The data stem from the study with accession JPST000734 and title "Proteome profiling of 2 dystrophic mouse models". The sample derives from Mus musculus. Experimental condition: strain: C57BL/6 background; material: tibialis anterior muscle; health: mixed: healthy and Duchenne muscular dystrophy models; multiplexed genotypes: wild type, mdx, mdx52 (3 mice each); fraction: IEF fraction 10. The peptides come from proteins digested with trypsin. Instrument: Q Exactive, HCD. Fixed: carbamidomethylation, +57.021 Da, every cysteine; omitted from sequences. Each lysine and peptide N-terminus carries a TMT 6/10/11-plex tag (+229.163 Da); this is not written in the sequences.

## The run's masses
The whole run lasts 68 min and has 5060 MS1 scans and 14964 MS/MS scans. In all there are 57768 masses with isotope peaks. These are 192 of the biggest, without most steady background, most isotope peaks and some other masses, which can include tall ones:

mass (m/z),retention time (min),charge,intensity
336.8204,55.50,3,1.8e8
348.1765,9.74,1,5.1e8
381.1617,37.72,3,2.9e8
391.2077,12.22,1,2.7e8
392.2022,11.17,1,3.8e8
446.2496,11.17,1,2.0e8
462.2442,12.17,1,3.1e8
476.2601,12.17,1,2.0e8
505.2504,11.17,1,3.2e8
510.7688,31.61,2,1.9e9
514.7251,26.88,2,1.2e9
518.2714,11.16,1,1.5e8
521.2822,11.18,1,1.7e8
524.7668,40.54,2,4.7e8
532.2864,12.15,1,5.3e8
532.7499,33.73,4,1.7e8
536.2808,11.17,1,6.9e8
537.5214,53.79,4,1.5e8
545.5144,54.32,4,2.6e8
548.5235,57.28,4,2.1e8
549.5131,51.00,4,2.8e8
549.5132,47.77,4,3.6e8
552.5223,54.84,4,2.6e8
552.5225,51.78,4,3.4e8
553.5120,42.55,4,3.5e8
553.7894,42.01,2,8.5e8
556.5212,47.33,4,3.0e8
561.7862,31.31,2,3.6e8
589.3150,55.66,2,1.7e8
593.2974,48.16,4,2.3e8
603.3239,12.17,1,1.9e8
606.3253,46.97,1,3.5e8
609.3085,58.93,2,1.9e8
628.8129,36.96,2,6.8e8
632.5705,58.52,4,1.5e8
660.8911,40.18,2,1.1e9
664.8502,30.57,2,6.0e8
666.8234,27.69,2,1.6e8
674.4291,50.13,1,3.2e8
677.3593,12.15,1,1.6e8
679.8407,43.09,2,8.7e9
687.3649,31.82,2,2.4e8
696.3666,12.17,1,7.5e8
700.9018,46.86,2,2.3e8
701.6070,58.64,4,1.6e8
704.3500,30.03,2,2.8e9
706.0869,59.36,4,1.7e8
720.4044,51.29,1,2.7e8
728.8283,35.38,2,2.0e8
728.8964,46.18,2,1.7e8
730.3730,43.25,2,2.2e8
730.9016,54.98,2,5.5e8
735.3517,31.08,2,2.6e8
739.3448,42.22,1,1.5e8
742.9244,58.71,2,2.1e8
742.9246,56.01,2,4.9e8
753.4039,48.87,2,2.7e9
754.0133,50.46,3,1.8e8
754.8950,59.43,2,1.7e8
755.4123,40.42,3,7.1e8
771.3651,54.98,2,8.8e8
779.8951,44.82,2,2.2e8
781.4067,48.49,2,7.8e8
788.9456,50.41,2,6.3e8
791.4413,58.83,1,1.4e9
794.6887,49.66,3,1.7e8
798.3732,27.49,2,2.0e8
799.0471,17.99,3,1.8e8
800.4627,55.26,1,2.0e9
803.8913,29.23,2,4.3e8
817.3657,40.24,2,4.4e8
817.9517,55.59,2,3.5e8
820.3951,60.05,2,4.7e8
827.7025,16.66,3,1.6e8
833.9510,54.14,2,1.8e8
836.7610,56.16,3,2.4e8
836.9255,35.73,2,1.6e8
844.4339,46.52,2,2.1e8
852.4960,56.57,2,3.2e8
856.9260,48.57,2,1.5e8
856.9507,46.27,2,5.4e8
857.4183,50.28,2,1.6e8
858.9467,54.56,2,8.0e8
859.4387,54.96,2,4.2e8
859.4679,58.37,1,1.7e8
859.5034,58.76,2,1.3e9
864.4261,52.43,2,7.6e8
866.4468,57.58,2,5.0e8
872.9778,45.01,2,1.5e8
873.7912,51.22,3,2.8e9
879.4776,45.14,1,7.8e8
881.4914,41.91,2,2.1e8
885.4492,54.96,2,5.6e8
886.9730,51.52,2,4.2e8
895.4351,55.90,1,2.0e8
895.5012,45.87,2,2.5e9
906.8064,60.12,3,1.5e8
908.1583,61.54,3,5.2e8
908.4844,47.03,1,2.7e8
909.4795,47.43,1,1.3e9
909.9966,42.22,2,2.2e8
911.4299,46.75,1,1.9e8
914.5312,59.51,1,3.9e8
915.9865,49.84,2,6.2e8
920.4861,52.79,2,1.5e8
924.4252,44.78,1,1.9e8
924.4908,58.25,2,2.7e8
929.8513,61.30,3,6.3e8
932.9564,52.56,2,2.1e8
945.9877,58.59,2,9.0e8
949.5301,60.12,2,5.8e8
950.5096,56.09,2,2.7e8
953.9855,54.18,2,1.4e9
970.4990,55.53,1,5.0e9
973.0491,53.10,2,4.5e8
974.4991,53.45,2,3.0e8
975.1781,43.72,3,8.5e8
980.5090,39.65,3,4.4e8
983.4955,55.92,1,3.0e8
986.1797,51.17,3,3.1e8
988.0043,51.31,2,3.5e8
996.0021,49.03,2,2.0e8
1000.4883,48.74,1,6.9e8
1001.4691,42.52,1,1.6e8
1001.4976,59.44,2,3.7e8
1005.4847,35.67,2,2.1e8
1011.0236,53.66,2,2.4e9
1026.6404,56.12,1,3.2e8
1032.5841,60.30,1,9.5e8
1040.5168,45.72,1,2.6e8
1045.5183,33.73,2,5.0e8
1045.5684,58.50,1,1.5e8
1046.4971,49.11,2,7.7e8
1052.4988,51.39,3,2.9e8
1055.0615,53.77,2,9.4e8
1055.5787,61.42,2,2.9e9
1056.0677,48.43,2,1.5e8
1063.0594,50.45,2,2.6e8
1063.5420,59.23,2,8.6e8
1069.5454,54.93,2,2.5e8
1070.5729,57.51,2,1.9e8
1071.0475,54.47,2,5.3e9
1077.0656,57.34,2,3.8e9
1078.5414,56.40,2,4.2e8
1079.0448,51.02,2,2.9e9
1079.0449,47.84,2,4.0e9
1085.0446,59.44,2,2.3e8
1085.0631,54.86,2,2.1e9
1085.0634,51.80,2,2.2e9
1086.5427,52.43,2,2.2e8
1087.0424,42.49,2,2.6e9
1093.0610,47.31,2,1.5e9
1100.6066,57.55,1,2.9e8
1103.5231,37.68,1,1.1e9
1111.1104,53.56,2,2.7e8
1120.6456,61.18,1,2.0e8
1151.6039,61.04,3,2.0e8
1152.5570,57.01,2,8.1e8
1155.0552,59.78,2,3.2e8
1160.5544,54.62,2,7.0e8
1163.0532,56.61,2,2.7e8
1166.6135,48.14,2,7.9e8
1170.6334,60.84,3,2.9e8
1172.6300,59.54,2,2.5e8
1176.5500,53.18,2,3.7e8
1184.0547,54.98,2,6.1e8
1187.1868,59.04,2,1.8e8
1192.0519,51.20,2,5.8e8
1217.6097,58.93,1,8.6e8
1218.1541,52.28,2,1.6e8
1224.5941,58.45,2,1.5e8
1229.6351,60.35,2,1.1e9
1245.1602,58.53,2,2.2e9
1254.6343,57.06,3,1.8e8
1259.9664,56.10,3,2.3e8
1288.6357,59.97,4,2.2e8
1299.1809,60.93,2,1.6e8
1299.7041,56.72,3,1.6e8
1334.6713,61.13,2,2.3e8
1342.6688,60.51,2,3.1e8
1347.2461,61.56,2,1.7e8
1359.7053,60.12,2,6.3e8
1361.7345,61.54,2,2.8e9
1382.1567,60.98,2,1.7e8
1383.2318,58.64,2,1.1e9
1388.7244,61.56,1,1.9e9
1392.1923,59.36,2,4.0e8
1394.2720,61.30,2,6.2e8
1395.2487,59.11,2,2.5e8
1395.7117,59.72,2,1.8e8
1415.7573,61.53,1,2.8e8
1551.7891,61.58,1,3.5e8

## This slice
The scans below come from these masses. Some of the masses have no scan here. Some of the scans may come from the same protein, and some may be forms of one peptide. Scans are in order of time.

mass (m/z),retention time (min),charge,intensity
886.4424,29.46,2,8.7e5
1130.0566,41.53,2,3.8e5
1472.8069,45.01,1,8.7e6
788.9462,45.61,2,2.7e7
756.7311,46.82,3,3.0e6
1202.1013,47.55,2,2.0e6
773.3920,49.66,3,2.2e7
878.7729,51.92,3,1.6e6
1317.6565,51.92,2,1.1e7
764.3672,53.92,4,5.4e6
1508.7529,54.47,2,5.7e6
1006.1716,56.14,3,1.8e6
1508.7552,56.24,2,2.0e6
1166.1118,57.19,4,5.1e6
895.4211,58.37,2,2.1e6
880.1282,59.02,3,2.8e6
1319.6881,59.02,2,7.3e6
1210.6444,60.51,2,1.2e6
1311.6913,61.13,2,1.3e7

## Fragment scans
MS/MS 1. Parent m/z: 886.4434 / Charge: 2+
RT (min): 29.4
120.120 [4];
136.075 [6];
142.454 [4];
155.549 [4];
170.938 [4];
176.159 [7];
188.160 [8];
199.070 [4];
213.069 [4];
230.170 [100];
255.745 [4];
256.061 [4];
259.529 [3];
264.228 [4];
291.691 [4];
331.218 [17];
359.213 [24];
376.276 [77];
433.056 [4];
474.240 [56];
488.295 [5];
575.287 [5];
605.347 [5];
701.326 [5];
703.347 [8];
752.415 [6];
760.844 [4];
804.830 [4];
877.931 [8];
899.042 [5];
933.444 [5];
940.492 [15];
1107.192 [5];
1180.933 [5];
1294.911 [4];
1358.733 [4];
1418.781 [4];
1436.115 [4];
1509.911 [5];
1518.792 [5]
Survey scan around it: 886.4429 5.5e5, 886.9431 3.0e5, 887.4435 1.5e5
Matches:
1. EDTQETSFNDK	99%
Protein: Neutrophilic granule protein (Ngp, O08692)
Assignments: 230.170: whole tag; 376.276: y1; 474.240: b2; 359.213: b1; 331.218: a1; 940.492: y6; 703.347: b4; 877.931: p-NH3++; 752.415: y4; 605.347: y3; 933.444: b6; 575.287: b3

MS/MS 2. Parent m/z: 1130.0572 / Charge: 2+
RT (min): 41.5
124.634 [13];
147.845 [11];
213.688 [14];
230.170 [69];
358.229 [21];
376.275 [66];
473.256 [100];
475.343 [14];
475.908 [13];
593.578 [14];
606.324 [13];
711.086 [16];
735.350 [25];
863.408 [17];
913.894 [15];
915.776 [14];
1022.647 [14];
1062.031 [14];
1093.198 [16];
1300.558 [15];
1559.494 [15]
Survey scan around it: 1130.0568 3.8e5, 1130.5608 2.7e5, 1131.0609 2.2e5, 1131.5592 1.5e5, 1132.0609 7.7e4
Matches:
1. QDFDQM(ox)M(ox)QEIQEVK	90%
Protein: Proton-coupled zinc antiporter SLC30A9, mitochondrial (Slc30a9, Q5IRJ6)
Assignments: 473.256: b2; 230.170: whole tag; 376.275: y1; 735.350: b4; 358.229: b1; 863.408: b5; 475.343: y2

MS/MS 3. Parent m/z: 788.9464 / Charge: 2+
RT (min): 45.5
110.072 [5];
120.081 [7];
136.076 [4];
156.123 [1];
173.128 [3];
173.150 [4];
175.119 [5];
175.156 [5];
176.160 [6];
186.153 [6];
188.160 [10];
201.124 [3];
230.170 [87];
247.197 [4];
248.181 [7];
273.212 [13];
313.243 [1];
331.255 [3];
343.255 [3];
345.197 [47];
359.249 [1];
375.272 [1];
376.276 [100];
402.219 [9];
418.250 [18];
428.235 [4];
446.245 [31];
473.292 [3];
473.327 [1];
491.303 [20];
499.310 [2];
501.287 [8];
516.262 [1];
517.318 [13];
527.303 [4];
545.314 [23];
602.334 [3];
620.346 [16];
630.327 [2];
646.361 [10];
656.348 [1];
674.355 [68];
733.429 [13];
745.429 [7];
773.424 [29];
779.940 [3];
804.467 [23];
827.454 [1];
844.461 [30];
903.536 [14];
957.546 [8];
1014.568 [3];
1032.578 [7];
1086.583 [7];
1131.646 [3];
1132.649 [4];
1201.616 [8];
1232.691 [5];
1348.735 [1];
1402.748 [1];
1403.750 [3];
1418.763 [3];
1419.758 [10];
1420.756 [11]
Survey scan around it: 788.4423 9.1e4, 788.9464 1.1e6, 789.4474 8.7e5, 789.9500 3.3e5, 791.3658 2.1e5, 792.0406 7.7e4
Matches:
1. DTVEVALEDK	99%
Protein: Filamin-C (Flnc, Q8VHX6)
Assignments: 376.276: y1; 230.170: whole tag; 674.355: b4; 345.197: b1; 446.245: b2; 844.461: b6; 773.424: b5; 545.314: b3; 804.467: y5; 491.303: y2; 418.250: a2; 620.346: y3; 903.536: y6; 517.318: a3; 733.429: y4; 646.361: a4; 1201.616: b9; 957.546: b7; 1032.578: y7; 1086.583: b8; 745.429: a5; 1232.691: y9; 527.303: b3-H2O; 428.235: b2-H2O; 1132.649: y8 13C; 779.940: p-H2O++; 602.334: y3-H2O; 201.124: TV internal; 1131.646: y8; 1014.568: y7-H2O; 473.292: y2-H2O; 173.128: TV-CO internal; 359.249: y1-NH3; 656.348: b4-H2O

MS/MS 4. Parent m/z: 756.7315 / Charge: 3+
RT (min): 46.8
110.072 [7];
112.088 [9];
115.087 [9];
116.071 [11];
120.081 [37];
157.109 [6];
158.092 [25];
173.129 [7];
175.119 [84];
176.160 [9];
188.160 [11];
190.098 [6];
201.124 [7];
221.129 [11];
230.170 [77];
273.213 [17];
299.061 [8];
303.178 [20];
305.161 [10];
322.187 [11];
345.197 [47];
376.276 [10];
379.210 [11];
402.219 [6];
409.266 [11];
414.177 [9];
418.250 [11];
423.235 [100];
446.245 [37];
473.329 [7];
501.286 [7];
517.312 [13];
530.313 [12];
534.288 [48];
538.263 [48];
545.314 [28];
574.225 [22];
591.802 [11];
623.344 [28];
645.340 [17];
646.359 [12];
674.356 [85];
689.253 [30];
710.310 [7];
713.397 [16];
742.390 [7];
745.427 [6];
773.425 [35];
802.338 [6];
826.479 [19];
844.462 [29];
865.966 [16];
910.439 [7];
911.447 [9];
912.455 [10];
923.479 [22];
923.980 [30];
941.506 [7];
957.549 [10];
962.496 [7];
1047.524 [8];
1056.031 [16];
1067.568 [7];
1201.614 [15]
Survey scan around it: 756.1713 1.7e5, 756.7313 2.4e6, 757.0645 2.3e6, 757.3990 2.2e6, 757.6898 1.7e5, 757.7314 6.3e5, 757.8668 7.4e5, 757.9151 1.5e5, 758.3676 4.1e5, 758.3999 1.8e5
Compared with scan 3, the neutral mass is about 691.29 Da heavier. Shared peaks include that scan's b1, b2, b3, b4, b5, b6, b7 and b9. Moved by the same mass: scan 3's y1 to 1067.568 (y7 here).
Matches:
1. DTVEVALEDKGDN(deam)TFR	99%
Protein: Filamin-C (Flnc, Q8VHX6)
Assignments: 423.235: y3; 674.356: b4; 175.119: y1; 230.170: whole tag; 538.263: y4; 534.288: y7++; 345.197: b1; 446.245: b2; 120.081: imm. F; 773.425: b5; 923.980: b13++ 13C; 844.462: b6; 545.314: b3; 158.092: y1-NH3; 923.479: b13++; 645.340: DKGD internal; 865.966: b12++; 1201.614: b9; 530.313: DKG internal; 646.359: a4; 418.250: a2; 591.802: y8++; 322.187: y2; 305.161: y2-NH3; 957.549: b7; 112.088: imm. R-NH3; 1067.568: y7; 201.124: TV internal; 173.129: TV-CO internal; 962.496: y15++; 710.310: y6; 157.109: y1-H2O; 745.427: a5

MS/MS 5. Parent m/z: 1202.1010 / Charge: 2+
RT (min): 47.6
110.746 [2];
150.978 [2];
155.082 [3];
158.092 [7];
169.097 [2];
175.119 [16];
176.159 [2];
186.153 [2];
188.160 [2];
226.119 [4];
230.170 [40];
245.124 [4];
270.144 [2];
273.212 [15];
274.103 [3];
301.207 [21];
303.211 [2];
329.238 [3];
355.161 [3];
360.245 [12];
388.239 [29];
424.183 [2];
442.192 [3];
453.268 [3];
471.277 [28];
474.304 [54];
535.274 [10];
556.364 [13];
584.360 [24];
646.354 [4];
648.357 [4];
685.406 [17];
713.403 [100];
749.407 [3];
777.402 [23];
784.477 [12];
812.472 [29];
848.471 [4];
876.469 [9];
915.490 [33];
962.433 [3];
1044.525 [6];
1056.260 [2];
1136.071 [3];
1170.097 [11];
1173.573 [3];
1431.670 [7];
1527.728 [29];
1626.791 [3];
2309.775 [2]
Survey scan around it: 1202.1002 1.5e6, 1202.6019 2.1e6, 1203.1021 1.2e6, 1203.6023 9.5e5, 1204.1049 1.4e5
Matches:
1. ASM(ox)LEVPGAEEEPATGDLVSR	99%
Protein: Alpha-protein kinase 3 (Alpk3, Q924C5)
Assignments: 713.403: b5-CH4SO; 474.304: y4; 230.170: whole tag; 915.490: y9; 388.239: b2; 1527.728: y15; 812.472: b6-CH4SO; 471.277: b3-CH4SO; 584.360: b4-CH4SO; 777.402: b5; 301.207: b1; 175.119: y1; 273.212: a1; 360.245: a2; 1170.097: p-CH4SO++; 535.274: b3; 876.469: b6; 158.092: y1-NH3; 1044.525: y10; 245.124: y2-NH3; 646.354: y6; 848.471: a6; 226.119: PGA internal; 648.357: b4; 155.082: PG internal; 442.192: PATGD internal; 274.103: TGD internal; 749.407: a5; 355.161: PGAE internal; 1173.573: y11; 1626.791: y16; 270.144: PAT internal; 169.097: PA internal

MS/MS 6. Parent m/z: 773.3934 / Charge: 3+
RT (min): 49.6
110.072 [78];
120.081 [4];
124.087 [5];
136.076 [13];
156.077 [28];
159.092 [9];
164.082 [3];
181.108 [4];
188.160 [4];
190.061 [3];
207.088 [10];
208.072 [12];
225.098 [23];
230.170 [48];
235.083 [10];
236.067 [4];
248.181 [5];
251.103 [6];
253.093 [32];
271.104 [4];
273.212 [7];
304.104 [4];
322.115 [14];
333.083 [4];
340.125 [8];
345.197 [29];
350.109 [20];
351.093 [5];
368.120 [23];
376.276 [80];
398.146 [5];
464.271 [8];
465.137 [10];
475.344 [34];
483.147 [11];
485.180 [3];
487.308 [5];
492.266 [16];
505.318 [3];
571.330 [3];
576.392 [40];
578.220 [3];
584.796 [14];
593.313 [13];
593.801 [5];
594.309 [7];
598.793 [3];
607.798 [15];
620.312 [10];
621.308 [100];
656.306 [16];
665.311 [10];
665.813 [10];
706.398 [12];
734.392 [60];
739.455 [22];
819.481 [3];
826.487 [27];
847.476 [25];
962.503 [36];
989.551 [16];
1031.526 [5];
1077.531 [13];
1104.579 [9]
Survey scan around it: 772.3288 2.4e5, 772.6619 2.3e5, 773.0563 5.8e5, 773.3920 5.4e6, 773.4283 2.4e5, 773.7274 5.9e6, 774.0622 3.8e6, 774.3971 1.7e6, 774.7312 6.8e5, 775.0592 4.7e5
Matches:
1. DFEIIDN(deam)HDYSYTVK	99%
Protein: Filamin-C (Flnc, Q8VHX6)
Assignments: 621.308: b3; 376.276: y1; 110.072: imm. H; 734.392: b4; 230.170: whole tag; 576.392: y3; 962.503: b6; 475.344: y2; 253.093: N(deam)H internal; 345.197: b1; 826.487: y5; 847.476: b5; 368.120: DN(deam)H internal; 225.098: N(deam)H-CO internal; 739.455: y4; 492.266: b2; 656.306: b9-H2O++; 989.551: y6; 607.798: b8++; 593.313: a3; 1077.531: b7; 136.076: imm. Y; 706.398: a4; 483.147: DN(deam)HD internal; 665.813: b9++ 13C; 665.311: b9++; 1104.579: y7; 464.271: a2; 251.103: YS internal; 120.081: imm. F; 598.793: b8-H2O++; 819.481: a5

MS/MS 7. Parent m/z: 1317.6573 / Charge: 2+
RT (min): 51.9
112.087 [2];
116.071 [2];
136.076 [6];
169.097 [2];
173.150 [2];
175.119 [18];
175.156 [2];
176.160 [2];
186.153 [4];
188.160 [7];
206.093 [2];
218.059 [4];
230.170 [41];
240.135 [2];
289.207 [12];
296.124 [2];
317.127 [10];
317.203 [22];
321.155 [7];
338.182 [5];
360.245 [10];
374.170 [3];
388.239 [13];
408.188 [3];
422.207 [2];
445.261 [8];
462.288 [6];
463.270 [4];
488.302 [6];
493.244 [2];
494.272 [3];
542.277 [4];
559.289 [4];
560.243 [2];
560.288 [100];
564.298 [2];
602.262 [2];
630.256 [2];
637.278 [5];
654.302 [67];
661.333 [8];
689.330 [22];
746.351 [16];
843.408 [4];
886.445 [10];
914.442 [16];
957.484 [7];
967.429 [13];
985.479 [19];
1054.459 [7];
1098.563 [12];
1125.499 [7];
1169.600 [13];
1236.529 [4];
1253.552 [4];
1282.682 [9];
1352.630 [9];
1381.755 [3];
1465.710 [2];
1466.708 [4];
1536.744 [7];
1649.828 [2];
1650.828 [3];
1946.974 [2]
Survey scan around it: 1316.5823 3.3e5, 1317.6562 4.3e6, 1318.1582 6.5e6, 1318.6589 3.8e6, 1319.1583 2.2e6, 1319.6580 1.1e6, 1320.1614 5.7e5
Matches:
1. SAGDEGPAALAIVQASPTDCGVYR	99%
Protein: Alpha-protein kinase 3 (Alpk3, Q924C5)
Assignments: 560.288: b4; 654.302: y5; 230.170: whole tag; 317.203: b1; 689.330: b5; 985.479: b9; 175.119: y1; 746.351: b6; 914.442: b8; 388.239: b2; 1169.600: b11; 967.429: y8; 1098.563: b10; 289.207: a1; 360.245: a2; 886.445: a8; 317.127: CGV internal; 1282.682: b12; 1352.630: y12; 445.261: b3; 661.333: a5; 1054.459: y9; 1125.499: y10; 321.155: y2-NH3; 1536.744: y14; 957.484: a9; 136.076: imm. Y; 637.278: y5-NH3; 338.182: y2; 1253.552: y11; 1236.529: y11-NH3; 843.408: b7; 218.059: CG internal; 542.277: b4-H2O; 494.272: y4; 1650.828: y15 13C; 1381.755: b13; 1465.710: y13; 240.135: PAA internal; 112.087: imm. R-NH3; 169.097: PA internal; 1649.828: y15; 630.256: PTDCGV internal

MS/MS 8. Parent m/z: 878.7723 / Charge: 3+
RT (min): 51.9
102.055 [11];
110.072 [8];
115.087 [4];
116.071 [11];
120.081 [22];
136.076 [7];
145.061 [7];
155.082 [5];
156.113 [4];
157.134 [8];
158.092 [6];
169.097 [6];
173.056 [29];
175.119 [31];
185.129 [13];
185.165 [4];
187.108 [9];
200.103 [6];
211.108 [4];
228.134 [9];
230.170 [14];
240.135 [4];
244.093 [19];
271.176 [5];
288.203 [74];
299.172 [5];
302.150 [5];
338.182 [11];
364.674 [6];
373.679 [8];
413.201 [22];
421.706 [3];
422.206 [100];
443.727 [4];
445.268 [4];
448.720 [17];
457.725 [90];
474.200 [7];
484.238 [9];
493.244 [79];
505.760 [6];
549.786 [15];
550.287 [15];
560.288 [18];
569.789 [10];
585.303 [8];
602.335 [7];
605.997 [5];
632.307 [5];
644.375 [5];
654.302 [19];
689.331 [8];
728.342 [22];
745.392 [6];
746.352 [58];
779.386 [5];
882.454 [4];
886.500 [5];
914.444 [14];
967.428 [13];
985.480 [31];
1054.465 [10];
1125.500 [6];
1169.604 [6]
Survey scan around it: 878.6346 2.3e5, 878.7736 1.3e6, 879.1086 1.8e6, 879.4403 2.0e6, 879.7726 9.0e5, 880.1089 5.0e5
The same neutral mass as scan 7, at another charge and at about the same time. The peaks in common include scan 7's b9, b11, y1, y2, y5, y8, y9 and y10.
Matches:
1. SAGDEGPAALAIVQASPTDCGVYR	99%
Protein: Alpha-protein kinase 3 (Alpk3, Q924C5)
Assignments: 746.352: b6; 985.480: b9; 175.119: y1; 728.342: b6-H2O; 654.302: y5; 244.093: AGD internal; 560.288: b4; 230.170: whole tag; 914.444: b8; 967.428: y8; 338.182: y2; 102.055: imm. E; 1054.465: y9; 689.331: b5; 136.076: imm. Y; 158.092: y1-NH3; 1125.500: y10; 1169.604: b11; 299.172: VQA internal; 240.135: PAA internal

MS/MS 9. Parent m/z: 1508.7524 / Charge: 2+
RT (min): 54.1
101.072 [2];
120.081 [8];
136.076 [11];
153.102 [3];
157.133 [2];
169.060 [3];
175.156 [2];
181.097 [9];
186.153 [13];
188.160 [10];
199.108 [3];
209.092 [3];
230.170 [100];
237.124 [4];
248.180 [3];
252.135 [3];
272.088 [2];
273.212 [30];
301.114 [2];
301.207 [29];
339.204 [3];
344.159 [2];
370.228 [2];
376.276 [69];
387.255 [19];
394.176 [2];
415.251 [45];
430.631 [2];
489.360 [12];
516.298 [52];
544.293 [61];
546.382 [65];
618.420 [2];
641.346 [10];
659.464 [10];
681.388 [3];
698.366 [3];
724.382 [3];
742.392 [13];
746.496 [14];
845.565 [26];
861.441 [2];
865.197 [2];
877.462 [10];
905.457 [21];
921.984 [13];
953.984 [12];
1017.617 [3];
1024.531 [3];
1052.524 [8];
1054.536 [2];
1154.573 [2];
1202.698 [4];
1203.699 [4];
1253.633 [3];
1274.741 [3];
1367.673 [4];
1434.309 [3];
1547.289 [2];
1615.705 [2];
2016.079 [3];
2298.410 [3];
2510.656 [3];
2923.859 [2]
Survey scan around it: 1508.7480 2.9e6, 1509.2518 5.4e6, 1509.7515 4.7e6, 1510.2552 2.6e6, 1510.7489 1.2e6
Matches:
1. ANEPTYFTVDCSEAGQGDVSIGIK	99%
Protein: Filamin-C (Flnc, Q8VHX6)
Assignments: 230.170: whole tag; 376.276: y1; 546.382: y3; 544.293: b3; 516.298: a3; 415.251: b2; 273.212: a1; 301.207: b1; 845.565: y6; 905.457: b6; 387.255: a2; 746.496: y5; 742.392: b5; 489.360: y2; 136.076: imm. Y; 659.464: y4; 641.346: b4; 877.462: a6; 181.097: PT-H2O internal; 120.081: imm. F; 1052.524: b7; 1367.673: b10; 1203.699: y10 13C; 1202.698: y10; 1017.617: y8; 199.108: PT internal; 1024.531: a7; 724.382: b5-H2O; 101.072: imm. Q; 301.114: QGD internal

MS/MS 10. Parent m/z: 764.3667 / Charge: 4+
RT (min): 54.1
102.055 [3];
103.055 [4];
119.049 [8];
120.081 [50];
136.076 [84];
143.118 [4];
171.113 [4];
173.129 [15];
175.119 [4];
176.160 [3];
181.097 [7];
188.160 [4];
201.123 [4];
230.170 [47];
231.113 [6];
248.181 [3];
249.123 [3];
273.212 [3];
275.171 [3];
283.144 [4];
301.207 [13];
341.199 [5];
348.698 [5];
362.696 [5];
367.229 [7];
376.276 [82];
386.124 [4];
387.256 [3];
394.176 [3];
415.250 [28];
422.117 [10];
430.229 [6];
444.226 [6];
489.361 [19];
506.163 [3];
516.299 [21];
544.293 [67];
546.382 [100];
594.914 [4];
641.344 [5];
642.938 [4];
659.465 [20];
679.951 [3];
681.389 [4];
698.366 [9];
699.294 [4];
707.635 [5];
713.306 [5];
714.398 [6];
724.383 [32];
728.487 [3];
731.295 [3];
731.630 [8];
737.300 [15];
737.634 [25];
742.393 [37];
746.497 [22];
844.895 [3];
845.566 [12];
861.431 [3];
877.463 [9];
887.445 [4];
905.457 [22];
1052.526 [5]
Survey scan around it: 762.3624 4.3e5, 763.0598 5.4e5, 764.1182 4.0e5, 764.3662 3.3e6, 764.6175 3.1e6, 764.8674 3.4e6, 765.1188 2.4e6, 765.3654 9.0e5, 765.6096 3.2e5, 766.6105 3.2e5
Against scan 9, this peptide measures about 37.95 Da heavier. Shared peaks include that scan's b6, b7, y1, y2, y3, y4, y5 and y6.
Matches:
1. ANEPTYFTVDCSEAGQGDVSIGIK + a calcium ion in place of two protons (+37.947 Da) (site open)	90%
Protein: Filamin-C (Flnc, Q8VHX6)
Assignments: 546.382: y3; 136.076: imm. Y; 376.276: y1; 544.293: b3; 120.081: imm. F; 230.170: whole tag; 742.393: b5; 724.383: b5-H2O; 415.250: b2; 905.457: b6; 746.497: y5; 516.299: a3; 659.465: y4; 489.361: y2; 173.129: TV-CO internal; 301.207: b1; 845.566: y6; 877.463: a6; 714.398: a5; 231.113: FT-H2O internal; 641.344: b4; 1052.526: b7; 887.445: b6-H2O; 171.113: IG internal; 201.123: TV internal; 143.118: IG-CO internal; 102.055: imm. E; 249.123: FT internal; 273.212: a1; 387.256: a2; 728.487: y5-H2O

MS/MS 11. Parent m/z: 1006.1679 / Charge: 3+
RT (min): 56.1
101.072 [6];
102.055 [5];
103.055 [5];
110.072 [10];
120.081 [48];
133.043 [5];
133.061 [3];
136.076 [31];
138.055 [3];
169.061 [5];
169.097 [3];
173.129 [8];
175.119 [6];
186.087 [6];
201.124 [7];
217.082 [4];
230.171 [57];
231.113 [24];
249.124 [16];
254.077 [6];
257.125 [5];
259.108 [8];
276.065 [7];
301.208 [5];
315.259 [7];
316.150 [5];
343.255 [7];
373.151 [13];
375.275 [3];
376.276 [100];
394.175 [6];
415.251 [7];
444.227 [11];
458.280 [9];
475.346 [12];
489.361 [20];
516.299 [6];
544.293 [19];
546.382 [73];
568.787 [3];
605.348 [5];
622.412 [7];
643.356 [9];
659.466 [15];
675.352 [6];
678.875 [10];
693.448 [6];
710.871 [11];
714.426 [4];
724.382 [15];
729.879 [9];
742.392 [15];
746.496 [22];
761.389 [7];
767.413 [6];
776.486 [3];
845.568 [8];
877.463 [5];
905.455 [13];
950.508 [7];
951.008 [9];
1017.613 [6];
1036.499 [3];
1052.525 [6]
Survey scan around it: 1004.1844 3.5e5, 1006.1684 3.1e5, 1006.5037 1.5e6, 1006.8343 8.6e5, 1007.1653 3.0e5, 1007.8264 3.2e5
The same neutral mass as scan 9, in a different charge state, but 2 min later. The peaks in common include scan 9's b7, y1, y2, y3, y4, y5, y6 and y8.
Matches:
1. ANEPTYFTVDCSEAGQGDVSIGIK	99%
Protein: Filamin-C (Flnc, Q8VHX6)
Assignments: 376.276: y1; 546.382: y3; 230.171: whole tag; 120.081: imm. F; 136.076: imm. Y; 231.113: FT-H2O internal; 746.496: y5; 489.361: y2; 544.293: b3; 249.124: FT internal; 659.466: y4; 742.392: b5; 724.382: b5-H2O; 905.455: b6; 173.129: TV-CO internal; 845.568: y6; 415.251: b2; 201.124: TV internal; 276.065: DC internal; 516.299: a3; 186.087: GQ internal; 1052.525: b7; 1017.613: y8; 101.072: imm. Q; 133.043: imm. C(cam); 301.208: b1; 257.125: AGQ internal; 316.150: TVD internal; 877.463: a6; 102.055: imm. E; 217.082: SE internal

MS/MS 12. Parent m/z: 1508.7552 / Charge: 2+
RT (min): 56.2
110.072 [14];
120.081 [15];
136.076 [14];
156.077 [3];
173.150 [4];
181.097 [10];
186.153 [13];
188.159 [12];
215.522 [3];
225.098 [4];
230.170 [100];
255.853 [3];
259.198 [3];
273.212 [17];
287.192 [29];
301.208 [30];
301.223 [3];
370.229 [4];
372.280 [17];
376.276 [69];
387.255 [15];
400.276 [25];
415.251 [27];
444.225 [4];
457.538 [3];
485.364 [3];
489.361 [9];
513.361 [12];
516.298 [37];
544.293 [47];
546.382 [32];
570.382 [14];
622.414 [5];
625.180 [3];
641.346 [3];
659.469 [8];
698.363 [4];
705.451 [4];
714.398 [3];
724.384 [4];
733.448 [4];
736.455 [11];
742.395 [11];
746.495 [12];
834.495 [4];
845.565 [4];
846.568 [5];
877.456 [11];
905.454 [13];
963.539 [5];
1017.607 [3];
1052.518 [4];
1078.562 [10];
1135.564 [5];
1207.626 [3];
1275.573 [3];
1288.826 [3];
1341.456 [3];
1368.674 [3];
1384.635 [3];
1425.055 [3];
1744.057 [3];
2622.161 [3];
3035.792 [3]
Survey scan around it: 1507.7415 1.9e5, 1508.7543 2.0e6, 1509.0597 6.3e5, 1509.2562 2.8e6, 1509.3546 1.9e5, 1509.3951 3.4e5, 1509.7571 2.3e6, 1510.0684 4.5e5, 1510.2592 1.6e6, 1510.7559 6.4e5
The same precursor as scan 9, but 2 min later. The peaks in common include that scan's b7, y1, y2, y3, y4, y5, y6 and y8.
Matches:
1. ANEPTYFTVDCSEAGQGDVSIGIK	99%
Protein: Filamin-C (Flnc, Q8VHX6)
Assignments: 230.170: whole tag; 376.276: y1; 544.293: b3; 516.298: a3; 546.382: y3; 301.208: b1; 415.251: b2; 273.212: a1; 120.081: imm. F; 387.255: a2; 136.076: imm. Y; 905.454: b6; 746.495: y5; 742.395: b5; 489.361: y2; 659.469: y4; 1135.564: b8-H2O; 724.384: b5-H2O; 1052.518: b7; 845.565: y6; 1017.607: y8; 641.346: b4; 714.398: a5

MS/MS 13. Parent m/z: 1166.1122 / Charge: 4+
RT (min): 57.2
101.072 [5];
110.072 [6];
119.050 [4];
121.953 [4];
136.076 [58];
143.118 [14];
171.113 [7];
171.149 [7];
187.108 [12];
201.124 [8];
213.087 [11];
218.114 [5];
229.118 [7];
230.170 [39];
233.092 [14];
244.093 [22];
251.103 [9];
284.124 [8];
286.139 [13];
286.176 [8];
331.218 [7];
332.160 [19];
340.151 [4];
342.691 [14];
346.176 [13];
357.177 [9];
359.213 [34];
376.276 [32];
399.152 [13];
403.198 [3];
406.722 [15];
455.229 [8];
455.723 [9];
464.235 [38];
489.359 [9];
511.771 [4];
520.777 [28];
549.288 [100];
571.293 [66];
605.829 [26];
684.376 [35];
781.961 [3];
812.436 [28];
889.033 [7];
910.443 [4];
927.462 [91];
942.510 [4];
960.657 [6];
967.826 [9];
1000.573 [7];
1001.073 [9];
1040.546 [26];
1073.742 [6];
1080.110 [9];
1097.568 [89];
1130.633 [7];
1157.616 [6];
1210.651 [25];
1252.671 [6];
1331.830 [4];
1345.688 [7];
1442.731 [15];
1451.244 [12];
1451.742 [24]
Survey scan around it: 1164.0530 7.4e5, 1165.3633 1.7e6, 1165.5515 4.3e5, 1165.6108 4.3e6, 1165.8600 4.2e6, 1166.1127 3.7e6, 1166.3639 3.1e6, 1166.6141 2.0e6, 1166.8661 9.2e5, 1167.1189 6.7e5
Matches:
1. EPDLQDLGIYSVVVPDADEDTSASHTLTEEELNKLK isolated at M+3	90%
Protein: Myomesin-3 (Myom3, A2ABU4)
Assignments: 927.462: b6; 1097.568: b8; 571.293: b3; 136.076: imm. Y; 230.170: whole tag; 684.376: b4; 359.213: b1; 376.276: y1; 812.436: b5; 1040.546: b7; 1210.651: b9; 1451.742: y22++ 13C; 244.093: QD internal; 1442.731: b11-H2O; 233.092: YS-H2O internal; 143.118: LG-CO internal; 286.139: DLG internal; 399.152: PDAD internal; 187.108: SV internal; 1451.244: y22++; 213.087: PD internal; 1001.073: y13++ 13C; 489.359: y2; 967.826: y22+++; 251.103: YS internal; 357.177: DLQ internal; 286.176: SVV internal; 201.124: DL-CO internal; 284.124: PDA internal; 171.113: LG internal; 331.218: a1; 1000.573: y13++; 229.118: DL internal; 110.072: imm. H; 1073.742: y5; 960.657: y4; 101.072: imm. Q; 1331.830: y7; 910.443: b6-NH3

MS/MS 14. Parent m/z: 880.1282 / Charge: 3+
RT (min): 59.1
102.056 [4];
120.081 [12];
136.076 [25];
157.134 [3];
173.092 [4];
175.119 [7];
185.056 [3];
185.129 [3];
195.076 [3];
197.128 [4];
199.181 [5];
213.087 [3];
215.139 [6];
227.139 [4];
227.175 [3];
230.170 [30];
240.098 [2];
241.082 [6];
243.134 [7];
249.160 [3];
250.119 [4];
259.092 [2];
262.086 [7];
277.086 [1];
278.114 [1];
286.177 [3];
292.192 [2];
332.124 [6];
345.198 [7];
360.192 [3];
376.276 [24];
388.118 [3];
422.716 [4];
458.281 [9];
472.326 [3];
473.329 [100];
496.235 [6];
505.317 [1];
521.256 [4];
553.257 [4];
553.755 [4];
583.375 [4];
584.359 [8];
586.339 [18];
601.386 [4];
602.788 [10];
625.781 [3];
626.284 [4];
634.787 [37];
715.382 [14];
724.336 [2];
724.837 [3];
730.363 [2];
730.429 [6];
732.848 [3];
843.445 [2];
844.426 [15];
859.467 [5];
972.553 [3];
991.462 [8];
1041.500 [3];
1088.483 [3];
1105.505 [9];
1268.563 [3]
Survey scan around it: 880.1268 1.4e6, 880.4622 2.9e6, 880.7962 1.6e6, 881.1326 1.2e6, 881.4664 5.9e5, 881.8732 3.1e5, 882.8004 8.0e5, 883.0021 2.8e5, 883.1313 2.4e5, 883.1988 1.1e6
Matches:
1. DLQEEM(ox)NYITAIIEEQPK	99%
Protein: Protein farnesyltransferase/geranylgeranyltransferase type-1 subunit alpha (Fnta, Q61239)
Assignments: 473.329: y2; 230.170: whole tag; 136.076: imm. Y; 376.276: y1; 586.339: b3; 844.426: b5; 715.382: b4; 458.281: b2; 1105.505: b7; 991.462: b6; 584.359: y3-NH3; 262.086: M(ox)N internal; 345.198: b1; 243.134: IE internal; 241.082: EE-H2O internal; 730.429: y4; 215.139: IT internal; 859.467: y5; 199.181: II-CO internal; 197.128: IT-H2O internal; 250.119: NY-CO internal; 583.375: y3-H2O; 601.386: y3; 102.056: imm. E; 173.092: TA internal; 1268.563: b8; 227.175: II internal; 972.553: y6; 286.177: ITA internal; 157.134: AI-CO internal; 185.129: AI internal; 1088.483: b7-NH3; 1041.500: b7-CH4SO; 259.092: EE internal; 278.114: NY internal; 277.086: EM(ox) internal

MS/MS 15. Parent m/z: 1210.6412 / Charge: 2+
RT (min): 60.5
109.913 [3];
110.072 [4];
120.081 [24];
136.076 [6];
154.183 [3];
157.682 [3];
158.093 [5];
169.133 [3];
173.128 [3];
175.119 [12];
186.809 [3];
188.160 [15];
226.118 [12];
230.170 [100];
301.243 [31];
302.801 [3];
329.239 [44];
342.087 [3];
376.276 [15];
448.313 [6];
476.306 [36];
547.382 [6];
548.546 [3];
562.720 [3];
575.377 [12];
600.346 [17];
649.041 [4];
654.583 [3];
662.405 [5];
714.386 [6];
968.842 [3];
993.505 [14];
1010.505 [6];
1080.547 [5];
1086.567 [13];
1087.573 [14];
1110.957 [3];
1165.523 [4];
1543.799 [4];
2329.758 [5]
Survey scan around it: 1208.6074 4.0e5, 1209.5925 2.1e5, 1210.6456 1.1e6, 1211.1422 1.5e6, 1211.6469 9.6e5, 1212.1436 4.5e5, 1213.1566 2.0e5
Matches:
1. VFVSTDDLLDCLVNPQVTR	99%
Protein: HSPB1-associated protein 1 (Hspbap1, Q8BK58)
Assignments: 230.170: whole tag; 329.239: b1; 476.306: b2; 301.243: a1; 120.081: imm. F; 600.346: y5; 1087.573: y9 13C; 993.505: b7; 1086.567: y9; 226.118: PQ internal; 575.377: b3; 175.119: y1; 547.382: a3; 714.386: y6; 448.313: a2; 662.405: b4; 158.093: y1-NH3

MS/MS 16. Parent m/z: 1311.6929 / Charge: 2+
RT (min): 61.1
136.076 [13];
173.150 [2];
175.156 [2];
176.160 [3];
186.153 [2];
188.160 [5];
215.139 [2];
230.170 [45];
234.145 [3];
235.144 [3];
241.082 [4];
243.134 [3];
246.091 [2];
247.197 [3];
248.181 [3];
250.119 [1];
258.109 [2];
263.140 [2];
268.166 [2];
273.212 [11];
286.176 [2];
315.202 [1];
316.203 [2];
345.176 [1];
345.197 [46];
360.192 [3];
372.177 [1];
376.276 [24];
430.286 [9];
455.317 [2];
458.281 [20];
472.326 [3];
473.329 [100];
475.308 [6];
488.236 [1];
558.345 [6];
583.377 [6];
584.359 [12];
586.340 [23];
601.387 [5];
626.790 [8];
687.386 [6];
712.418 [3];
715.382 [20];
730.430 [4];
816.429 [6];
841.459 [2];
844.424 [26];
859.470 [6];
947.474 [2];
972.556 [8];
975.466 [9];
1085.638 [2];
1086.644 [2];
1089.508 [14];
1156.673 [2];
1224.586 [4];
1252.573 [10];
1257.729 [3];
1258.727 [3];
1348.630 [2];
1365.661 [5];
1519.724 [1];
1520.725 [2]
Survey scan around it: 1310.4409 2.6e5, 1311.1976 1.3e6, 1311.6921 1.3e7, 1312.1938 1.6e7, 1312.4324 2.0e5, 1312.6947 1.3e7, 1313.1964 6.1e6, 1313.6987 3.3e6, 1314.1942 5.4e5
Relative to scan 14, this peptide measures about 15.99 Da lighter. Shared peaks include that scan's b4, b5, y1, y2, y3, y4, y5 and y6. Shifted by that mass: that scan's b6 to 975.466, b7 to 1089.508, b8 to 1252.573.
Matches:
1. DLQEEMNYITAIIEEQPK	99%
Protein: Protein farnesyltransferase/geranylgeranyltransferase type-1 subunit alpha (Fnta, Q61239)
Assignments: 473.329: y2; 345.197: b1; 230.170: whole tag; 844.424: b5; 376.276: y1; 586.340: b3; 715.382: b4; 458.281: b2; 1089.508: b7; 136.076: imm. Y; 584.359: y3-NH3; 1252.573: b8; 975.466: b6; 430.286: a2; 972.556: y6; 859.470: y5; 816.429: a5; 583.377: y3-H2O; 687.386: a4; 558.345: a3; 601.387: y3; 1365.661: b9; 730.430: y4; 1258.727: y9 13C; 712.418: y4-H2O; 1257.729: y9; 243.134: IE internal; 1086.644: y7 13C; 1085.638: y7; 215.139: IT internal; 268.166: ITA-H2O internal; 841.459: y5-H2O; 1520.725: b11-NH3; 258.109: QE internal; 455.317: y2-H2O; 286.176: ITA internal; 246.091: MN internal; 1348.630: b9-NH3; 1156.673: y8; 947.474: a6; 1519.724: b11-H2O; 372.177: IEE internal

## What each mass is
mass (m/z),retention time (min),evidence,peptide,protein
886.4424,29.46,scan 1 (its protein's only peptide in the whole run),EDTQETSFNDK,Ngp (rests on one peptide)
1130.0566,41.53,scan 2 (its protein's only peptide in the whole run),QDFDQM(ox)M(ox)QEIQEVK,Slc30a9 (rests on one peptide)
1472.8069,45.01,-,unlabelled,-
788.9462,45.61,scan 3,DTVEVALEDK,Flnc
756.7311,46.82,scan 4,DTVEVALEDKGDN(deam)TFR,Flnc
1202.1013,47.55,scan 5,ASM(ox)LEVPGAEEEPATGDLVSR,Alpk3
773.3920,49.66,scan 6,DFEIIDN(deam)HDYSYTVK,Flnc
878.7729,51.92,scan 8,SAGDEGPAALAIVQASPTDCGVYR,Alpk3
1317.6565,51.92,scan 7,SAGDEGPAALAIVQASPTDCGVYR,Alpk3
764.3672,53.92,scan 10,ANEPTYFTVDCSEAGQGDVSIGIK with a calcium ion in place of two protons (+37.947 Da); the site is not settled,Flnc
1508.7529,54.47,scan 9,ANEPTYFTVDCSEAGQGDVSIGIK,Flnc
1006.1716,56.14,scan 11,ANEPTYFTVDCSEAGQGDVSIGIK,Flnc
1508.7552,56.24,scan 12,ANEPTYFTVDCSEAGQGDVSIGIK,Flnc
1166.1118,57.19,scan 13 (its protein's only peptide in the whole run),EPDLQDLGIYSVVVPDADEDTSASHTLTEEELNKLK isolated at M+3,Myom3 (rests on one peptide)
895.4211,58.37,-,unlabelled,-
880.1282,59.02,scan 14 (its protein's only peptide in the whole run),DLQEEM(ox)NYITAIIEEQPK,Fnta (rests on one peptide)
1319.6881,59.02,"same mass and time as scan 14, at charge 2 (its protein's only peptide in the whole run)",DLQEEM(ox)NYITAIIEEQPK,Fnta (rests on one peptide)
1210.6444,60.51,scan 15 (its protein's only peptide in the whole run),VFVSTDDLLDCLVNPQVTR,Hspbap1 (rests on one peptide)
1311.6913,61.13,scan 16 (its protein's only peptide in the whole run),DLQEEMNYITAIIEEQPK,Fnta (rests on one peptide)

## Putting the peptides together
- Scans 3, 4, 6, 9, 10, 11 and 12: 4 peptides of Filamin-C (Flnc, Q8VHX6). These scans cover residues 423-438, 782-805 and 918-932 of its 2726 residues.
- Scans 5, 7 and 8: 2 peptides of Alpha-protein kinase 3 (Alpk3, Q924C5). These scans cover residues 1198-1218 and 1299-1322 of its 1680 residues.